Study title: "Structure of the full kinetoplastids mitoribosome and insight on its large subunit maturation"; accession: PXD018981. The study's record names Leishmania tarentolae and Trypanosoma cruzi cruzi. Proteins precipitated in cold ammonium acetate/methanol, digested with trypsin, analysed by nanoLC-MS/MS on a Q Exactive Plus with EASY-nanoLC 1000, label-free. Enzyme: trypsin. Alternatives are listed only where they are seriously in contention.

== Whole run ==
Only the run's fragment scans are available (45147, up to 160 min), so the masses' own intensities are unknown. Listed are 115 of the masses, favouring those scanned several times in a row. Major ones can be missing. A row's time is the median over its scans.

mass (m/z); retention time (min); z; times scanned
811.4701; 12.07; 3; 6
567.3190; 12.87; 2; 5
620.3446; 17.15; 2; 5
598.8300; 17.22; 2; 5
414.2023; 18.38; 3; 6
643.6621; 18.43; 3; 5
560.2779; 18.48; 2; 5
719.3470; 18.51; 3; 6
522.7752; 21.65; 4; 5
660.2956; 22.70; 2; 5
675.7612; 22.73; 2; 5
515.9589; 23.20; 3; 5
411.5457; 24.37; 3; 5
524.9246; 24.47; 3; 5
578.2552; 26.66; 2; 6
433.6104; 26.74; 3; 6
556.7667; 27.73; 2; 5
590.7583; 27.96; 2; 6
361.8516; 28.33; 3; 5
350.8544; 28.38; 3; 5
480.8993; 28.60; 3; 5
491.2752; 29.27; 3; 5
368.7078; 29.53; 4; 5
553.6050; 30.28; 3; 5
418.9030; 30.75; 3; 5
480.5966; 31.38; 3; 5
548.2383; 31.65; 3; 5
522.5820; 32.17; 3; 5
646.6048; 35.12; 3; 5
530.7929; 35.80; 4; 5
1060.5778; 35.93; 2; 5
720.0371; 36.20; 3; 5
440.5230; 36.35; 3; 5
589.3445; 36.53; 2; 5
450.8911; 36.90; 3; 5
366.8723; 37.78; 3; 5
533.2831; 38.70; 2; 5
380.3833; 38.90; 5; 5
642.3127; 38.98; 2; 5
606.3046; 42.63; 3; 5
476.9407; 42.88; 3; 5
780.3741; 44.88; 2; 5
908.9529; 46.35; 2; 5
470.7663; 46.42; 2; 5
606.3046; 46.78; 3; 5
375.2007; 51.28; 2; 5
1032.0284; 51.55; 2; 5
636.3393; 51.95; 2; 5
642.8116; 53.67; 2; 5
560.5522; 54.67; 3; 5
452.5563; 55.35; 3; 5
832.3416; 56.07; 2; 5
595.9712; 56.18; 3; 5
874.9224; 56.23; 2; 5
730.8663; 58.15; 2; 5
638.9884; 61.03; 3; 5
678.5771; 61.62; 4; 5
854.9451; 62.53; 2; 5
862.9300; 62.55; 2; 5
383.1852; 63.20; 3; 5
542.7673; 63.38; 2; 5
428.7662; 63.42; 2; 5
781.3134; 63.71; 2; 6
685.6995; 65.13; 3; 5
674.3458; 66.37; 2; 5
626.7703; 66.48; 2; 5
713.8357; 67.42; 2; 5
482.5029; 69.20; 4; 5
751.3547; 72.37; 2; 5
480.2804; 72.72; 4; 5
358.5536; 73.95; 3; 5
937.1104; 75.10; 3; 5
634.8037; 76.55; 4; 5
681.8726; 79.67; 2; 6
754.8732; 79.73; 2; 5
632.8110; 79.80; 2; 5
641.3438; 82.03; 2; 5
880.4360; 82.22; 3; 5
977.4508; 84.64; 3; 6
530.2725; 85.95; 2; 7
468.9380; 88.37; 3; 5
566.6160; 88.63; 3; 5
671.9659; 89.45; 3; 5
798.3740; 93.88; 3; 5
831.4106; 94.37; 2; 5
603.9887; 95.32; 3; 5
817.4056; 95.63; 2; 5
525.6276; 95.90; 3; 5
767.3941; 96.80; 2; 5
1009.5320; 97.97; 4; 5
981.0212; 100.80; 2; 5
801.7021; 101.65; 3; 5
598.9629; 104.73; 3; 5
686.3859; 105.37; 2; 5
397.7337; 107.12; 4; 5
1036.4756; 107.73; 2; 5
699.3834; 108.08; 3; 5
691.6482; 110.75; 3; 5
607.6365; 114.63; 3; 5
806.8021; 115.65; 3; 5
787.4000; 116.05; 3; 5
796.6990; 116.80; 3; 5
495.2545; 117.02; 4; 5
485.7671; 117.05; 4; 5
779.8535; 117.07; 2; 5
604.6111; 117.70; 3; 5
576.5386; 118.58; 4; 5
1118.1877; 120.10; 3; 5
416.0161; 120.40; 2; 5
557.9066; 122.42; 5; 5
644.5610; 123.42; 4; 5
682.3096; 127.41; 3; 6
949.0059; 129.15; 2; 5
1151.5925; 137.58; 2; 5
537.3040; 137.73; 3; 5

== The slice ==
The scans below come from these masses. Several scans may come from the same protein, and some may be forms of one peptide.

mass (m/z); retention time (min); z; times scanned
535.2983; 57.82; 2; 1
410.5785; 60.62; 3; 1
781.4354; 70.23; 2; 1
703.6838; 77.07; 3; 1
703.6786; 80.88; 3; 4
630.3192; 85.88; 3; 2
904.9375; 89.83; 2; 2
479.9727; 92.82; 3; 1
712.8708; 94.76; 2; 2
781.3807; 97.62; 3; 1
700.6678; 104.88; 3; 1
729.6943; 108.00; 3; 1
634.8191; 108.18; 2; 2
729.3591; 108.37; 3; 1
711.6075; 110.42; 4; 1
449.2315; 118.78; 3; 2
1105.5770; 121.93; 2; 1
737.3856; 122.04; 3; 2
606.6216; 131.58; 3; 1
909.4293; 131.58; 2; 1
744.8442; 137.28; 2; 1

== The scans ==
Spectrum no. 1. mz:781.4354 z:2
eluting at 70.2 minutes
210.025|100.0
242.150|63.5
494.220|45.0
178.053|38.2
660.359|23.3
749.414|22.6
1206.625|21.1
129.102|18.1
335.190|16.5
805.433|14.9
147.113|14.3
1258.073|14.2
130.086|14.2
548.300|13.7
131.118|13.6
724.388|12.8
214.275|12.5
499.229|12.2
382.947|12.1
Proposed sequence: LQLGDKTSGLGVGSTK picked at isotope +1 (confidence 0.90)
Assignments: {"y1": 147.113, "y3": 335.190, "y6": 548.300, "y9": 805.433, "y13": 1206.625, "y14++": 660.359, "y15++": 724.388, "b2": 242.150, "y1-H2O": 129.102, "y1-NH3": 130.086}

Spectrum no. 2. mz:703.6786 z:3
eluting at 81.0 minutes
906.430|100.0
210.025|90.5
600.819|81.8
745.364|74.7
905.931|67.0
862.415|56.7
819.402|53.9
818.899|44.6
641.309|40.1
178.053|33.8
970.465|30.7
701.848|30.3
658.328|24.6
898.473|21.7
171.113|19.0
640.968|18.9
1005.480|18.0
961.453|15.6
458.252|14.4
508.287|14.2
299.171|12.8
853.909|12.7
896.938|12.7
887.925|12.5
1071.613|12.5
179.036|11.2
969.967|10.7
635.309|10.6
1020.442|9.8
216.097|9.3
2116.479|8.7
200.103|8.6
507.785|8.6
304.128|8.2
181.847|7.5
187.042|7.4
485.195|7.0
Proposed sequence: VAQSSFSSN[+0.9840]GEVPETLRGSR (confidence 0.99)
Assignments: {"y8++": 458.252, "y9++": 507.785, "y11++": 600.819, "y12++": 658.328, "y13++": 701.848, "y14++": 745.364, "y15++": 818.899, "y16++": 862.415, "y17++": 905.931, "y18++": 969.967, "y19++": 1005.480, "b2": 171.113, "b3": 299.171, "y8-NH3": 898.473, "y16-NH3++": 853.909, "y18-NH3++": 961.453, "int. AQ": 200.103, "int. QS": 216.097, "y15++ isotope": 819.402, "y17++ isotope": 906.430}

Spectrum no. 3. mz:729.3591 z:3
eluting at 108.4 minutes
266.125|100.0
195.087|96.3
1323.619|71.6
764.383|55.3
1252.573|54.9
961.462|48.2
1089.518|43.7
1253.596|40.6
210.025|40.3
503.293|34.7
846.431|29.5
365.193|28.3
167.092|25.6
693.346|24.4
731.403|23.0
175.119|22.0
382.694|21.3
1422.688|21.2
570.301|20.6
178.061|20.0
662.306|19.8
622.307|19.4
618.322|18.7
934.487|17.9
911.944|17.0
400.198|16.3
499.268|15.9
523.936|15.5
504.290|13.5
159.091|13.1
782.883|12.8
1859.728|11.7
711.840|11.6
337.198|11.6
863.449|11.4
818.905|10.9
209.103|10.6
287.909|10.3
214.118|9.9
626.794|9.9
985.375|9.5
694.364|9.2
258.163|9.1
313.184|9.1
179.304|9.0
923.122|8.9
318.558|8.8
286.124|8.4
Proposed sequence: GHAVWAAAVAYQDDIDKAER (confidence 0.99)
Assignments: {"y1": 175.119, "y4": 503.293, "y5": 618.322, "y6": 731.403, "y7": 846.431, "y8": 961.462, "y9": 1089.518, "y10": 1252.573, "y10++": 626.794, "y11": 1323.619, "y11++": 662.306, "y12": 1422.688, "y12++": 711.840, "y14++": 782.883, "b2": 195.087, "b3": 266.125, "b4": 365.193, "b6": 622.307, "b7": 693.346, "b8": 764.383, "b8++": 382.694, "b9": 863.449, "b10": 934.487, "a2": 167.092, "a4": 337.198, "int. HA": 209.103, "int. AAA": 214.118, "int. AAAV": 313.184, "int. WAAA": 400.198, "W immonium": 159.091}

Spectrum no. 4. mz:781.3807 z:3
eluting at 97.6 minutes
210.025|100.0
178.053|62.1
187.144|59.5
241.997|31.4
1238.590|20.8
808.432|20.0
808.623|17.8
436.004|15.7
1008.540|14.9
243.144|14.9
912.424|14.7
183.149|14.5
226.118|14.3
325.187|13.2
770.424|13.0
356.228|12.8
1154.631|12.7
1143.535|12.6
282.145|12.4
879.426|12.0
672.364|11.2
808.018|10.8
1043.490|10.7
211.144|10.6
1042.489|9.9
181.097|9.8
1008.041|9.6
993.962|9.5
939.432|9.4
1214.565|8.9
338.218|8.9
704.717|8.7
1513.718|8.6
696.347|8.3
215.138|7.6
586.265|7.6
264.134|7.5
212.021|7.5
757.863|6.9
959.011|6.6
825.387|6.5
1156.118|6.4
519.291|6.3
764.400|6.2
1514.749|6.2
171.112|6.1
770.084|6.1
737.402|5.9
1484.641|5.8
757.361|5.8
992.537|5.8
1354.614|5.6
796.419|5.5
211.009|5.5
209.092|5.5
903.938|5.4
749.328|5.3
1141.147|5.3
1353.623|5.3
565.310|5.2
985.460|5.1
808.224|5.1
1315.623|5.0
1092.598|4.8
Proposed sequence: NKLYPNKMDPTTNEMGSVFR (confidence 0.99)
Assignments: {"y5": 565.310, "y6": 696.347, "y7": 825.387, "y8": 939.432, "y11": 1238.590, "y12": 1353.623, "y13": 1484.641, "y16++": 912.424, "y17++": 993.962, "b2": 243.144, "b3": 356.228, "b4": 519.291, "b2-NH3": 226.118, "b3-H2O": 338.218, "y12 isotope": 1354.614}

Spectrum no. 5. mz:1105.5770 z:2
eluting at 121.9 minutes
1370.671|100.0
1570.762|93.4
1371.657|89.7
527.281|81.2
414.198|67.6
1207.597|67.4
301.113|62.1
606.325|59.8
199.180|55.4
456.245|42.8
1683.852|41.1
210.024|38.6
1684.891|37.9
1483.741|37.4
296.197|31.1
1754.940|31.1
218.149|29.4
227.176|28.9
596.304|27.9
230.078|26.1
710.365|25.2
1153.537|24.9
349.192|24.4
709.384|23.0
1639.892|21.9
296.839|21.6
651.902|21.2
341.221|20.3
Proposed sequence: IINDALSLYSSNEAIKEMAK (confidence 0.99)
Assignments: {"y2": 218.149, "y3": 349.192, "y5": 606.325, "y11": 1207.597, "y12": 1370.671, "y13": 1483.741, "y14": 1570.762, "y15": 1683.852, "b2": 227.176, "b3": 341.221, "b4": 456.245, "b5": 527.281, "b7-H2O": 709.384, "b7-NH3": 710.365, "a2": 199.180, "int. ND": 230.078, "int. NDA": 301.113, "int. INDA": 414.198}

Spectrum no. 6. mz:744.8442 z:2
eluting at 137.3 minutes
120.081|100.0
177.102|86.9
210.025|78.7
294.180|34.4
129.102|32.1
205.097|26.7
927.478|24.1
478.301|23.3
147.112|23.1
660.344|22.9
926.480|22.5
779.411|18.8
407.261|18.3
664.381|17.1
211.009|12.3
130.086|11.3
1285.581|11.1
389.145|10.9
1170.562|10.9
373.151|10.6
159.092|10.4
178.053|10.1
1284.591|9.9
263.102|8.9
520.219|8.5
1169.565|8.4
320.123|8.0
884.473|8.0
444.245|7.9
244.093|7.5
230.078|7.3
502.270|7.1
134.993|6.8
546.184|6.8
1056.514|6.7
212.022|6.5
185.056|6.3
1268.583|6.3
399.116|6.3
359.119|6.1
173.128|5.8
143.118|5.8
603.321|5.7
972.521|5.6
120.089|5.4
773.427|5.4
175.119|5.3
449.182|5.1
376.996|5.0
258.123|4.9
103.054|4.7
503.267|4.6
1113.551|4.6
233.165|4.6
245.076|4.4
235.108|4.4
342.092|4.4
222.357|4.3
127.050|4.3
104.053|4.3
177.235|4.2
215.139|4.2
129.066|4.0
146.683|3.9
Proposed sequence: GFDNEFDWALFK (confidence 0.99)
Assignments: {"y1": 147.112, "y2": 294.180, "y3": 407.261, "y4": 478.301, "y5": 664.381, "y6": 779.411, "y7": 926.480, "y9": 1169.565, "y10": 1284.591, "b2": 205.097, "b3": 320.123, "y1-H2O": 129.102, "y1-NH3": 130.086, "b5-NH3": 546.184, "a2": 177.102, "int. DN": 230.078, "int. FD-CO": 235.108, "int. NE": 244.093, "int. WA": 258.123, "int. FD": 263.102, "int. DNE": 359.119, "int. DWA": 373.151, "int. FDW": 449.182, "int. FDWA": 520.219, "F immonium": 120.081, "W immonium": 159.092, "y7 isotope": 927.478, "y9 isotope": 1170.562}

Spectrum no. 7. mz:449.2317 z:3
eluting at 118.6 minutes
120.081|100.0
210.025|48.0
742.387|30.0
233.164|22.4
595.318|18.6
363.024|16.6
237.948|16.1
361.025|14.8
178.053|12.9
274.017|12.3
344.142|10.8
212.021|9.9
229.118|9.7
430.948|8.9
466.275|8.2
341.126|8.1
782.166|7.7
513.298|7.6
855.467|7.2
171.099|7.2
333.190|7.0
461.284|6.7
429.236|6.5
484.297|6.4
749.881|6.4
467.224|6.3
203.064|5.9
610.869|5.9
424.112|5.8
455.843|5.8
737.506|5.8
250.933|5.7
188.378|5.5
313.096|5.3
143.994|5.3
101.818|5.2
Proposed sequence: FLDDLFEYRK (confidence 0.90)
Assignments: {"y3": 466.275, "y4": 595.318, "y5": 742.387, "y6": 855.467, "a2": 233.164, "int. LDD": 344.142, "F immonium": 120.081}

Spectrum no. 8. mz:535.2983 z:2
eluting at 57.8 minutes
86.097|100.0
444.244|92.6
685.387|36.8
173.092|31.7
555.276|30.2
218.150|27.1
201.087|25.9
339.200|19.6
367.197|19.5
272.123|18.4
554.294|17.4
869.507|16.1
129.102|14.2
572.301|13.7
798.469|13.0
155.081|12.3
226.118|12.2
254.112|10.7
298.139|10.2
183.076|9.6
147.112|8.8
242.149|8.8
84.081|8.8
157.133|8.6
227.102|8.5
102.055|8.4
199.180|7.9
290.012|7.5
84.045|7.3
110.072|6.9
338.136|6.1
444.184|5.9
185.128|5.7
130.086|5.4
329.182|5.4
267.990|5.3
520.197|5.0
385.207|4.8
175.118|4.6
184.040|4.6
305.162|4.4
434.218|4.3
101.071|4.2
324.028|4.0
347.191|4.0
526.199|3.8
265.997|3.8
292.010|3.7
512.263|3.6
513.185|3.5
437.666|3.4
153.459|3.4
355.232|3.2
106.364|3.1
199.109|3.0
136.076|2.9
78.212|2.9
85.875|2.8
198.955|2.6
Proposed sequence: EAALLQPEAK (confidence 0.99)
Assignments: {"y1": 147.112, "y2": 218.150, "y3": 347.191, "y4": 444.244, "y5": 572.301, "y6": 685.387, "y7": 798.469, "y8": 869.507, "b2": 201.087, "b3": 272.123, "b4": 385.207, "y1-H2O": 129.102, "y1-NH3": 130.086, "y3-H2O": 329.182, "y5-H2O": 554.294, "y5-NH3": 555.276, "b2-H2O": 183.076, "b3-H2O": 254.112, "b4-H2O": 367.197, "a1": 102.055, "a2": 173.092, "int. AL-CO": 157.133, "int. AL": 185.128, "int. PE-CO": 199.109, "int. QP": 226.118, "int. PE": 227.102, "int. LQ": 242.149, "int. PEA": 298.139, "int. LQP": 339.200, "int. LLQ": 355.232, "E-H2O immonium": 84.045, "K-NH3 immonium": 84.081, "L/I immonium": 86.097, "Q immonium": 101.071}

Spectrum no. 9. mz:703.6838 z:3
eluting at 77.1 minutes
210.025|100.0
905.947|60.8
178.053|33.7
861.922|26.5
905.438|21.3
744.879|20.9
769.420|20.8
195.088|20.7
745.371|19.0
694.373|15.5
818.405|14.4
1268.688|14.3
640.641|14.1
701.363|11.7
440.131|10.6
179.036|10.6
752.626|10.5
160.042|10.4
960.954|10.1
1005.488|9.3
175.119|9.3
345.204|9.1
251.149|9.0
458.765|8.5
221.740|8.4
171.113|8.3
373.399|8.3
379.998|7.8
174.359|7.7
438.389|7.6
Proposed sequence: VAQSSFSSNGEVPETLRGSR picked at isotope +1 (confidence 0.90)
Assignments: {"y1": 175.119, "y6++": 345.204, "y13++": 701.363, "y14++": 744.879, "y15++": 818.405, "y16++": 861.922, "y17++": 905.438, "b2": 171.113, "y18-NH3++": 960.954, "y17++ isotope": 905.947}

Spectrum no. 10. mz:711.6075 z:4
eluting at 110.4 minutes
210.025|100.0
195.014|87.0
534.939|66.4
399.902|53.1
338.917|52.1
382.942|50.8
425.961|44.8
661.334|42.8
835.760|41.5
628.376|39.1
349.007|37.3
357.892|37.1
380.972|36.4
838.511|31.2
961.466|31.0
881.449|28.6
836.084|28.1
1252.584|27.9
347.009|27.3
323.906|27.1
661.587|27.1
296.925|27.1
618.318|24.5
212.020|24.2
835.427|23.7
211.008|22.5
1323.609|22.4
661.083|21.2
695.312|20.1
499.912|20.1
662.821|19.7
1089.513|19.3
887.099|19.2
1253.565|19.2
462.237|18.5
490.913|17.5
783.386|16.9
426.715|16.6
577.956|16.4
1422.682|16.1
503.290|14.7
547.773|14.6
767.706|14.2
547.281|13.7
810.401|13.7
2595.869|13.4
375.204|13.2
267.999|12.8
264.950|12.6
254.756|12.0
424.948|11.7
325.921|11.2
Against scan 3, this peptide measures about 657.35 Da heavier. Shared peaks include that scan's y4, y5, y8, y9, y10, y11 and y12.
Proposed sequence: SVSGAGAKGHAVWAAAVAYQDDIDKAER (confidence 0.90)
Assignments: {"y3": 375.204, "y4": 503.290, "y5": 618.318, "y8": 961.466, "y9": 1089.513, "y10": 1252.584, "y11": 1323.609, "y12": 1422.682, "b10++": 426.715, "b11++": 462.237}

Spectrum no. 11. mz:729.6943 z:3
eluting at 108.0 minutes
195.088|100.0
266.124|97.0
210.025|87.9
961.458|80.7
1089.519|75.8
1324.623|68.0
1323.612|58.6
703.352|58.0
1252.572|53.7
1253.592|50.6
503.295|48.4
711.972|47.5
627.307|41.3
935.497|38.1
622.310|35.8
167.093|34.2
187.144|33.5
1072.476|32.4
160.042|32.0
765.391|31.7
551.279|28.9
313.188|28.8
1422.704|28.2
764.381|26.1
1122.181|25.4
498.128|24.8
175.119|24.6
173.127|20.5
Proposed sequence: GHAVWAAAVAYQDDIDKAER picked at isotope +1 (confidence 0.99)
Assignments: {"y1": 175.119, "y4": 503.295, "y8": 961.458, "y9": 1089.519, "y10": 1252.572, "y11": 1323.612, "y12": 1422.704, "b2": 195.088, "b3": 266.124, "b5": 551.279, "b6": 622.310, "b8": 764.381, "y9-NH3": 1072.476, "a2": 167.093, "int. AAAV": 313.188, "b8 isotope": 765.391, "y11 isotope": 1324.623}

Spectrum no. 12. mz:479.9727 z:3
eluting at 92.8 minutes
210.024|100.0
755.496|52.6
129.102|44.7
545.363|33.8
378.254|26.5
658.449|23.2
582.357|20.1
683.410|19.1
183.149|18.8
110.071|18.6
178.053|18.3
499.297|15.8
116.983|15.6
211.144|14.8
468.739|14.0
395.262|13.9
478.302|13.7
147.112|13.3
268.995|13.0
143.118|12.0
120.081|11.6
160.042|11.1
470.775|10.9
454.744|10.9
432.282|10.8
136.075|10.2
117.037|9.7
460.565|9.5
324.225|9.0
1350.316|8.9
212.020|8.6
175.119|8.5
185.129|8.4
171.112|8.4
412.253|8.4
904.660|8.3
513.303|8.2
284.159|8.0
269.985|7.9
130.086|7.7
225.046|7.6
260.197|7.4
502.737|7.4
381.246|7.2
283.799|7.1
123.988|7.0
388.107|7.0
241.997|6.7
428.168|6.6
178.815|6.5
Proposed sequence: AVKPSVTPLLATLK (confidence 0.50) / AVKPSVTPLLATIK (confidence 0.50)
Mass alone cannot separate the I and L versions.
Assignments, assuming the first: {"y1": 147.112, "y2": 260.197, "y4": 432.282, "y5": 545.363, "y6": 658.449, "y7": 755.496, "y7++": 378.254, "b2": 171.112, "b6": 582.357, "b7": 683.410, "y1-H2O": 129.102, "y1-NH3": 130.086, "a2": 143.118, "int. PSV": 284.159, "int. PLL": 324.225, "int. PLLA": 395.262, "int. VKPS": 412.253}

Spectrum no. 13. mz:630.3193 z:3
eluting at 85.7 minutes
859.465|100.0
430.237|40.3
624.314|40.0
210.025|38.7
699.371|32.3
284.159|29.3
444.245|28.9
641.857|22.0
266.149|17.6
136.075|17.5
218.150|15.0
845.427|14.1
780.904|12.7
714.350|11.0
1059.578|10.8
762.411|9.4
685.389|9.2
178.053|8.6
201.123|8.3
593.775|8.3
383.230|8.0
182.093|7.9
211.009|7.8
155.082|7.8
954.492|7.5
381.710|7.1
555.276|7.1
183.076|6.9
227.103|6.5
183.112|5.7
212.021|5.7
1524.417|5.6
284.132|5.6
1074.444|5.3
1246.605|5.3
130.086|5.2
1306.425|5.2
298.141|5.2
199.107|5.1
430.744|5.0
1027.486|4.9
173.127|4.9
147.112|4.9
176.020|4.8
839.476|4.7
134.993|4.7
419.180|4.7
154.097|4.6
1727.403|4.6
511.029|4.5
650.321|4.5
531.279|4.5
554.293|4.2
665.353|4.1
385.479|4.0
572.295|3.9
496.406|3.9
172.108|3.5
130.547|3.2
Compared with scan 8, this peptide measures about 819.35 Da heavier. The peaks in common include that scan's y1, y2, y4 and y6.
Proposed sequence: QAEYN[+0.9840]GREAALLQPEAK (confidence 0.99)
Assignments: {"y1": 147.112, "y2": 218.150, "y4": 444.245, "y6": 685.389, "y12++": 641.857, "y13++": 699.371, "y14++": 780.904, "y15++": 845.427, "y1-NH3": 130.086, "y2-NH3": 201.123, "y5-H2O": 554.293, "y5-NH3": 555.276, "b2-H2O": 182.093, "b2-NH3": 183.076, "b10-NH3": 1074.444, "b11-H2O++": 593.775, "b12-H2O++": 650.321, "b13-H2O++": 714.350, "a2": 172.108, "precursor-H2O+++": 624.314, "int. PEA": 298.141, "Y immonium": 136.075}

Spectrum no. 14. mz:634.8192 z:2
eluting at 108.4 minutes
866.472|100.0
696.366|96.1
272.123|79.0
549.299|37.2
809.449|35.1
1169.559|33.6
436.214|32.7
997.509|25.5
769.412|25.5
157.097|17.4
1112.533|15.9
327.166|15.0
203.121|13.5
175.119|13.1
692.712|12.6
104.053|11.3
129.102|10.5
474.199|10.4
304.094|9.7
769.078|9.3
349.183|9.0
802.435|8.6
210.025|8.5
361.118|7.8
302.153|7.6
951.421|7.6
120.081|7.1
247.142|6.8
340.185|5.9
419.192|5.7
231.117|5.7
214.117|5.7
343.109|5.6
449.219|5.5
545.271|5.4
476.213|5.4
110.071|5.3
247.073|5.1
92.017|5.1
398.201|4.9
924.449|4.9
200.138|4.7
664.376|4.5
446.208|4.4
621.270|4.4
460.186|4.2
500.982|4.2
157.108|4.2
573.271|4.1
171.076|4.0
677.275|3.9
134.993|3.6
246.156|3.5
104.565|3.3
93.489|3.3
Proposed sequence: VGDMGLFISSSR (confidence 0.99)
Assignments: {"y1": 175.119, "y3": 349.183, "y4": 436.214, "y5": 549.299, "y6": 696.366, "y7": 809.449, "y8": 866.472, "y9": 997.509, "y10": 1112.533, "y11": 1169.559, "b2": 157.097, "b3": 272.123, "b5": 460.186, "b6": 573.271, "y1-H2O": 157.108, "y4-NH3": 419.192, "a2": 129.102, "a6": 545.271, "int. DM": 247.073, "int. MGL": 302.153, "int. GDM": 304.094, "int. GDMG": 361.118, "int. MGLF": 449.219, "M immonium": 104.053, "F immonium": 120.081}

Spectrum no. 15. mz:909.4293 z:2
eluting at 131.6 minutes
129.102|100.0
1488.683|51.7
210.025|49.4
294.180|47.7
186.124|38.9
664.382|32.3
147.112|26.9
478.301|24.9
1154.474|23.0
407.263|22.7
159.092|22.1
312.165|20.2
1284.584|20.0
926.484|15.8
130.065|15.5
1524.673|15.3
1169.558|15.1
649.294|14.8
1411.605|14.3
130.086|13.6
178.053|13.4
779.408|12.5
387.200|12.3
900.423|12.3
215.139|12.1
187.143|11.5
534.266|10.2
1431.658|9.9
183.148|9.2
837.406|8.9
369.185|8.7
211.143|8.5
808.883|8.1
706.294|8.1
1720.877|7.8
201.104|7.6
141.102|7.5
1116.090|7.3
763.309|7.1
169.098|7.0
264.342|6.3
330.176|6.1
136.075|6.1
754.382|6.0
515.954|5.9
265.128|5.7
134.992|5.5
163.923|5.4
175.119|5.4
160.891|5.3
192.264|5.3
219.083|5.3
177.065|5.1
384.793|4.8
Compared with scan 6, the neutral mass is about 329.17 Da heavier. Shared peaks include that scan's y2, y3, y4, y5, y6, y7, y9 and y10. Moved by the same mass: scan 6's b2 to 534.266 (b6 here), b3 to 649.294 (b7 here).
Proposed sequence: GSGKGFDNEFDWALFK (confidence 0.99)
Assignments: {"y1": 147.112, "y2": 294.180, "y3": 407.263, "y4": 478.301, "y5": 664.382, "y6": 779.408, "y7": 926.484, "y9": 1169.558, "y10": 1284.584, "y11": 1431.658, "y12": 1488.683, "y13++": 808.883, "y14++": 837.406, "b4": 330.176, "b5": 387.200, "b6": 534.266, "b7": 649.294, "b11": 1154.474, "b13": 1411.605, "b13++": 706.294, "b14": 1524.673, "y1-H2O": 129.102, "y1-NH3": 130.086, "b4-H2O": 312.165, "b5-H2O": 369.185, "precursor-H2O++": 900.423, "int. GK": 186.124, "W immonium": 159.092}

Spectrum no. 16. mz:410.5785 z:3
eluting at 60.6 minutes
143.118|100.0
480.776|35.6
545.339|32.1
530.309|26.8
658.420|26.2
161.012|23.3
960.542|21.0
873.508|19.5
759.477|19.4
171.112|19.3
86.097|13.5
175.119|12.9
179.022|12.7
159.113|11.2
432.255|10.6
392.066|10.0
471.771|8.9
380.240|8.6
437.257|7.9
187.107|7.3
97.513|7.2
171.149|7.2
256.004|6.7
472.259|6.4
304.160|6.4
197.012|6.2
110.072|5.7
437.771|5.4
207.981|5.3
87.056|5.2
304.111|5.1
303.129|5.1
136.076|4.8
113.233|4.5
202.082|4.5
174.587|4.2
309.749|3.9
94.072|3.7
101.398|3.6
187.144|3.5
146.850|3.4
Proposed sequence: AVVSNTLLKER (confidence 0.99)
Assignments: {"y1": 175.119, "y2": 304.160, "y3": 432.255, "y4": 545.339, "y5": 658.420, "y6": 759.477, "y6++": 380.240, "y7": 873.508, "y7++": 437.257, "y8": 960.542, "y8++": 480.776, "y9++": 530.309, "b2": 171.112, "y8-H2O++": 471.771, "y8-NH3++": 472.259, "a2": 143.118, "int. VS-CO": 159.113, "int. VS": 187.107, "int. SN": 202.082, "int. SNT": 303.129, "L/I immonium": 86.097, "N immonium": 87.056}

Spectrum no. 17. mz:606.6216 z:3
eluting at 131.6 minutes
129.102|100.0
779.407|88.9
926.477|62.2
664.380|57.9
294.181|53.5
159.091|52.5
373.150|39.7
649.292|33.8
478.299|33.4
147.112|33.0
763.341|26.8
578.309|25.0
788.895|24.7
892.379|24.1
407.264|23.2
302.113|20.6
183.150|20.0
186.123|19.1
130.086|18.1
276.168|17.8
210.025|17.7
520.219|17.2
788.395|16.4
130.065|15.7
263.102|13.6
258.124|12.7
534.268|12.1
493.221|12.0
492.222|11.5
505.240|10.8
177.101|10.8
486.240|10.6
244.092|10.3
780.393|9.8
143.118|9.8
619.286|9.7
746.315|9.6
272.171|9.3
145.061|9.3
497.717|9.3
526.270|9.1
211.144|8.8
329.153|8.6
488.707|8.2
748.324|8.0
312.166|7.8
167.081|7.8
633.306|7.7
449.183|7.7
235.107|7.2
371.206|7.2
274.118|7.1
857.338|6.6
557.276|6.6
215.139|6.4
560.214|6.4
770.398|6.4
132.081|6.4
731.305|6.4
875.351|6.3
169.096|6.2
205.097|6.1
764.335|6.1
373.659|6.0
The same neutral mass as scan 15, in a different charge state and at about the same time. Recurring here: that scan's b7, y1, y2, y3, y4, y5, y6 and y7.
Proposed sequence: GSGKGFDNEFDWALFK (confidence 0.99)
Assignments: {"y1": 147.112, "y2": 294.181, "y3": 407.264, "y4": 478.299, "y5": 664.380, "y6": 779.407, "y7": 926.477, "b2": 145.061, "b6": 534.268, "b7": 649.292, "b8": 763.341, "b9": 892.379, "y1-H2O": 129.102, "y1-NH3": 130.086, "y2-H2O": 276.168, "b4-H2O": 312.166, "b8-NH3": 746.315, "b8-NH3++": 373.659, "b9-NH3": 875.351, "int. GF-CO": 177.101, "int. GK": 186.123, "int. GF": 205.097, "int. FD-CO": 235.107, "int. NE": 244.092, "int. WA": 258.124, "int. FD": 263.102, "int. DW-CO": 274.118, "int. DW": 302.113, "int. WAL": 371.206, "int. DWA": 373.150, "int. FDW": 449.183, "int. FDWA": 520.219, "W immonium": 159.091}

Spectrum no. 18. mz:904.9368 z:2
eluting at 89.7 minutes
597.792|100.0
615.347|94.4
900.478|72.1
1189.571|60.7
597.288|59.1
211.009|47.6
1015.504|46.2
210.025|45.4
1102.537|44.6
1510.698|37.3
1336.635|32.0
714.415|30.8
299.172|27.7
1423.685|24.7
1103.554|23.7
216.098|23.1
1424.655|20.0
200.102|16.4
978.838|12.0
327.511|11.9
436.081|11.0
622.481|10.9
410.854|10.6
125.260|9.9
Proposed sequence: VAQSSFSSN[+0.9840]GEVPETLR (confidence 0.99)
Assignments: {"y5": 615.347, "y6": 714.415, "y8": 900.478, "y9": 1015.504, "y10": 1102.537, "y11": 1189.571, "y12": 1336.635, "y13": 1423.685, "y14": 1510.698, "b3": 299.172, "int. AQ": 200.102, "int. QS": 216.098}

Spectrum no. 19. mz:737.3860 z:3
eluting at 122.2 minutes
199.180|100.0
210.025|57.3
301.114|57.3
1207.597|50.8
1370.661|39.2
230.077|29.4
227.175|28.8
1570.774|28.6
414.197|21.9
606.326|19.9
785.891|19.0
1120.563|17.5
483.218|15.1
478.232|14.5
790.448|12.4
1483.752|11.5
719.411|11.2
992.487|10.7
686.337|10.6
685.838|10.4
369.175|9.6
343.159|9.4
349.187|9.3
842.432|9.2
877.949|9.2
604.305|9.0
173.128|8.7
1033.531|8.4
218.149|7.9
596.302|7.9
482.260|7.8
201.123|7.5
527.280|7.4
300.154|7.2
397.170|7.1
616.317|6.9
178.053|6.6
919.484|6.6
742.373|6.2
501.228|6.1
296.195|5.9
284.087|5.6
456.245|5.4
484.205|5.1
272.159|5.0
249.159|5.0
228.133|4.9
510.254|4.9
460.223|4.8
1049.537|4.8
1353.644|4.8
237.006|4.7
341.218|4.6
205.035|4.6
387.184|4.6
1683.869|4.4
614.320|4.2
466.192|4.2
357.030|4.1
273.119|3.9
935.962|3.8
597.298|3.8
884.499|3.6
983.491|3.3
Same neutral mass as scan 5, at another charge and at about the same time. Recurring here: that scan's y2, y3, y5, y11, y12, y13, y14 and y15.
Proposed sequence: IINDALSLYSSNEAIKEMAK (confidence 0.99)
Assignments: {"y2": 218.149, "y3": 349.187, "y4": 478.232, "y5": 606.326, "y6": 719.411, "y7": 790.448, "y8": 919.484, "y9": 1033.531, "y10": 1120.563, "y11": 1207.597, "y11++": 604.305, "y12": 1370.661, "y12++": 685.838, "y13": 1483.752, "y13++": 742.373, "y14": 1570.774, "y14++": 785.891, "y15": 1683.869, "y15++": 842.432, "y16++": 877.949, "y18++": 992.487, "b2": 227.175, "b3": 341.218, "b4": 456.245, "b5": 527.280, "y2-NH3": 201.123, "y4-H2O": 460.223, "y12-NH3": 1353.644, "y18-H2O++": 983.491, "b5-NH3": 510.254, "a2": 199.180, "int. IN": 228.133, "int. ND": 230.077, "int. ALS": 272.159, "int. DAL": 300.154, "int. NDA": 301.114, "int. IND": 343.159, "int. DALS": 387.184, "int. INDA": 414.197, "y12++ isotope": 686.337}

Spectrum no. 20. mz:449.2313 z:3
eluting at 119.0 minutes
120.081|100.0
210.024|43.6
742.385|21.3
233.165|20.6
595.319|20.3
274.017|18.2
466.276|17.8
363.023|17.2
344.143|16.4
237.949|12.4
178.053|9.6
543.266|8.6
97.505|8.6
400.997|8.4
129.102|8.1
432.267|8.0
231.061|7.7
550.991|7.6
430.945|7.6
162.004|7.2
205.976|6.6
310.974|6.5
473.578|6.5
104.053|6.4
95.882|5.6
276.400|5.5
Same precursor as scan 7 and at about the same time. The peaks in common include scan 7's y3, y4 and y5.
Proposed sequence: FLDDLFEYRK (confidence 0.90)
Assignments: {"y3": 466.276, "y4": 595.319, "y5": 742.385, "y8++": 543.266, "y1-H2O": 129.102, "a2": 233.165, "int. DD": 231.061, "int. LDD": 344.143, "F immonium": 120.081}

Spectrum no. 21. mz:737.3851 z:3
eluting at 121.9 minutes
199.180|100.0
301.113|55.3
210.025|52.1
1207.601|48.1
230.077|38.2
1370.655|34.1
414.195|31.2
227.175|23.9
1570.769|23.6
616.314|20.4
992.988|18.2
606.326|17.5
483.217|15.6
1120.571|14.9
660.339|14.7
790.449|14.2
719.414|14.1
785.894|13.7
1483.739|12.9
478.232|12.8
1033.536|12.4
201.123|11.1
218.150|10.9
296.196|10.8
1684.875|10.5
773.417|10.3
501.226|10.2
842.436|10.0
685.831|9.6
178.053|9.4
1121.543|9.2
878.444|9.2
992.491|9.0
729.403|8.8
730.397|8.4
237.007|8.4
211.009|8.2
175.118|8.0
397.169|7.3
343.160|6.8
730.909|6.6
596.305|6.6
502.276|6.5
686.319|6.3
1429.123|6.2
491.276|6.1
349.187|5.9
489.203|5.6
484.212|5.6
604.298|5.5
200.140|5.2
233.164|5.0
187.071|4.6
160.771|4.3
The same precursor as scan 19 and at about the same time. Shared peaks include that scan's y11++, y12, y12++, y13, y14, y14++, y15++ and y18++.
Proposed sequence: IINDALSLYSSNEAIKEMAK (confidence 0.99)
Assignments: {"y2": 218.150, "y3": 349.187, "y4": 478.232, "y5": 606.326, "y6": 719.414, "y7": 790.449, "y9": 1033.536, "y10": 1120.571, "y11": 1207.601, "y11++": 604.298, "y12": 1370.655, "y12++": 685.831, "y13": 1483.739, "y14": 1570.769, "y14++": 785.894, "y15++": 842.436, "y18++": 992.491, "b2": 227.175, "y2-H2O": 200.140, "y2-NH3": 201.123, "y7-NH3": 773.417, "a2": 199.180, "int. DA": 187.071, "int. ND": 230.077, "int. NDA": 301.113, "int. IND": 343.160, "int. INDA": 414.195, "y18++ isotope": 992.988}

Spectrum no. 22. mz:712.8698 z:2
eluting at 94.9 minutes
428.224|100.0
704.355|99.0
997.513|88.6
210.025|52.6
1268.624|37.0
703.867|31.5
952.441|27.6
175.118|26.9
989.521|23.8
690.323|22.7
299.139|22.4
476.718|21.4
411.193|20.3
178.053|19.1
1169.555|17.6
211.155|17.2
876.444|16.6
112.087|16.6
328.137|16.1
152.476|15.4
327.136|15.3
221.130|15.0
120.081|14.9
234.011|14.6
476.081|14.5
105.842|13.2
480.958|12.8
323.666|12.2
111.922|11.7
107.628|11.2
Against scan 14, the neutral mass is about 156.10 Da heavier. Shared peaks include scan 14's y1, y9 and y11. Shifted by that mass: scan 14's b3 to 428.224 (b4 here), y10 to 1268.624 (y12 here).
Proposed sequence: RVGDMGLFISSSR (confidence 0.99)
Assignments: {"y1": 175.118, "y9": 997.513, "y11": 1169.555, "y12": 1268.624, "b4": 428.224, "b8": 876.444, "b9": 989.521, "b4-NH3": 411.193, "precursor-H2O++": 703.867, "precursor-NH3++": 704.355, "R-NH3 immonium": 112.087, "F immonium": 120.081}

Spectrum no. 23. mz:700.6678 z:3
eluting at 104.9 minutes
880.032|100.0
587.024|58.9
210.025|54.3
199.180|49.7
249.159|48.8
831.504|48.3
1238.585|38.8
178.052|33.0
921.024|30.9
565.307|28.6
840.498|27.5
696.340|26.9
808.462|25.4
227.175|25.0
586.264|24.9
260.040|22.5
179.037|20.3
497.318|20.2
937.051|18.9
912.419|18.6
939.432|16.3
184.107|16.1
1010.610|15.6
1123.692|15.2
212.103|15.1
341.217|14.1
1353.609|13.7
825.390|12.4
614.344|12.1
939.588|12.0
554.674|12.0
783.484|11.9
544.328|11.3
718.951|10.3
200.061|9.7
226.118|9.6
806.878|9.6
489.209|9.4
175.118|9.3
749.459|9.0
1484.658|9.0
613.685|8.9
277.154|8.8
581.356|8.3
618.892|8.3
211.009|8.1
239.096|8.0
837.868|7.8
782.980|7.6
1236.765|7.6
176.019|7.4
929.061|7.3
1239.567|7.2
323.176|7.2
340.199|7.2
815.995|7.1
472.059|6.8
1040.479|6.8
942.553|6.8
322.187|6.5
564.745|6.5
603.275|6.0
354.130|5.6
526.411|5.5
Against scan 4, this peptide measures about 242.14 Da lighter. Shared peaks include scan 4's y5, y6, y7, y8, y11, y12, y13 and y16++. Moved by the same mass: that scan's b4 to 277.154 (b2 here).
Proposed sequence: LYPNKMDPTTNEMGSVFR (confidence 0.99)
Assignments: {"y1": 175.118, "y2": 322.187, "y5": 565.307, "y6": 696.340, "y7": 825.390, "y8": 939.432, "y9": 1040.479, "y11": 1238.585, "y12": 1353.609, "y13": 1484.658, "y14++": 806.878, "y16++": 912.419, "b2": 277.154, "a2": 249.159, "int. PNK": 340.199, "int. NKMD": 489.209, "int. PNKMD": 586.264}

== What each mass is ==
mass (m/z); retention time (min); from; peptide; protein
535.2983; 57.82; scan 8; EAALLQPEAK; Uncharacterized protein (A0A7J6Y072)
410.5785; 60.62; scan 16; AVVSNTLLKER; Uncharacterized protein (A0A7J6Y072)
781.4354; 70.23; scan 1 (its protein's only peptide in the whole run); LQLGDKTSGLGVGSTK picked at isotope +1; Uncharacterized protein (A0A2V2WXA0) (rests on one peptide)
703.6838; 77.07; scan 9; VAQSSFSSNGEVPETLRGSR picked at isotope +1; Uncharacterized protein (A0A7J6Y072)
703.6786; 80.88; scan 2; VAQSSFSSN[+0.9840]GEVPETLRGSR; Uncharacterized protein (A0A7J6Y072)
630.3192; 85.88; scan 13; QAEYN[+0.9840]GREAALLQPEAK; Uncharacterized protein (A0A7J6Y072)
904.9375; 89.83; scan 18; VAQSSFSSN[+0.9840]GEVPETLR; Uncharacterized protein (A0A7J6Y072)
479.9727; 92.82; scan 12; AVKPSVTPLLATLK (I or L uncertain); Uncharacterized protein (A0A7J6Y072)
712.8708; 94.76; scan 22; RVGDMGLFISSSR; Uncharacterized protein (A0A7J6Y072)
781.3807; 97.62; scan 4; NKLYPNKMDPTTNEMGSVFR; Uncharacterized protein (A0A7J6Y072)
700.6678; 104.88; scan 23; LYPNKMDPTTNEMGSVFR; Uncharacterized protein (A0A7J6Y072)
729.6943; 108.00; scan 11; GHAVWAAAVAYQDDIDKAER picked at isotope +1; Uncharacterized protein (A0A7J6Y072)
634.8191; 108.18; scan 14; VGDMGLFISSSR; Uncharacterized protein (A0A7J6Y072)
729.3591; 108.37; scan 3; GHAVWAAAVAYQDDIDKAER; Uncharacterized protein (A0A7J6Y072)
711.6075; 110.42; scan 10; SVSGAGAKGHAVWAAAVAYQDDIDKAER; Uncharacterized protein (A0A7J6Y072)
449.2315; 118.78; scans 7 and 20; FLDDLFEYRK; Uncharacterized protein (A0A7J6Y072)
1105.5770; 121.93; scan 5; IINDALSLYSSNEAIKEMAK; Uncharacterized protein (A0A7J6Y072)
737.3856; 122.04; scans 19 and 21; IINDALSLYSSNEAIKEMAK; Uncharacterized protein (A0A7J6Y072)
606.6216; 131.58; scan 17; GSGKGFDNEFDWALFK; Uncharacterized protein (A0A7J6Y072)
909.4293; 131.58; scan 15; GSGKGFDNEFDWALFK; Uncharacterized protein (A0A7J6Y072)
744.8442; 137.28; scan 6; GFDNEFDWALFK; Uncharacterized protein (A0A7J6Y072)

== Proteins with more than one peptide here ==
- Scans 2, 3, 4, 5, 6, 7, 8, 9, 10, 11, 12, 13, 14, 15, 16, 17, 18, 19, 20, 21, 22 and 23: 16 peptides of Uncharacterized protein (ECC02_007459, A0A7J6Y072, Trypanosoma cruzi). These scans cover residues 127-140, 157-177, 298-362, 369-388 and 402-450 of its 455 residues.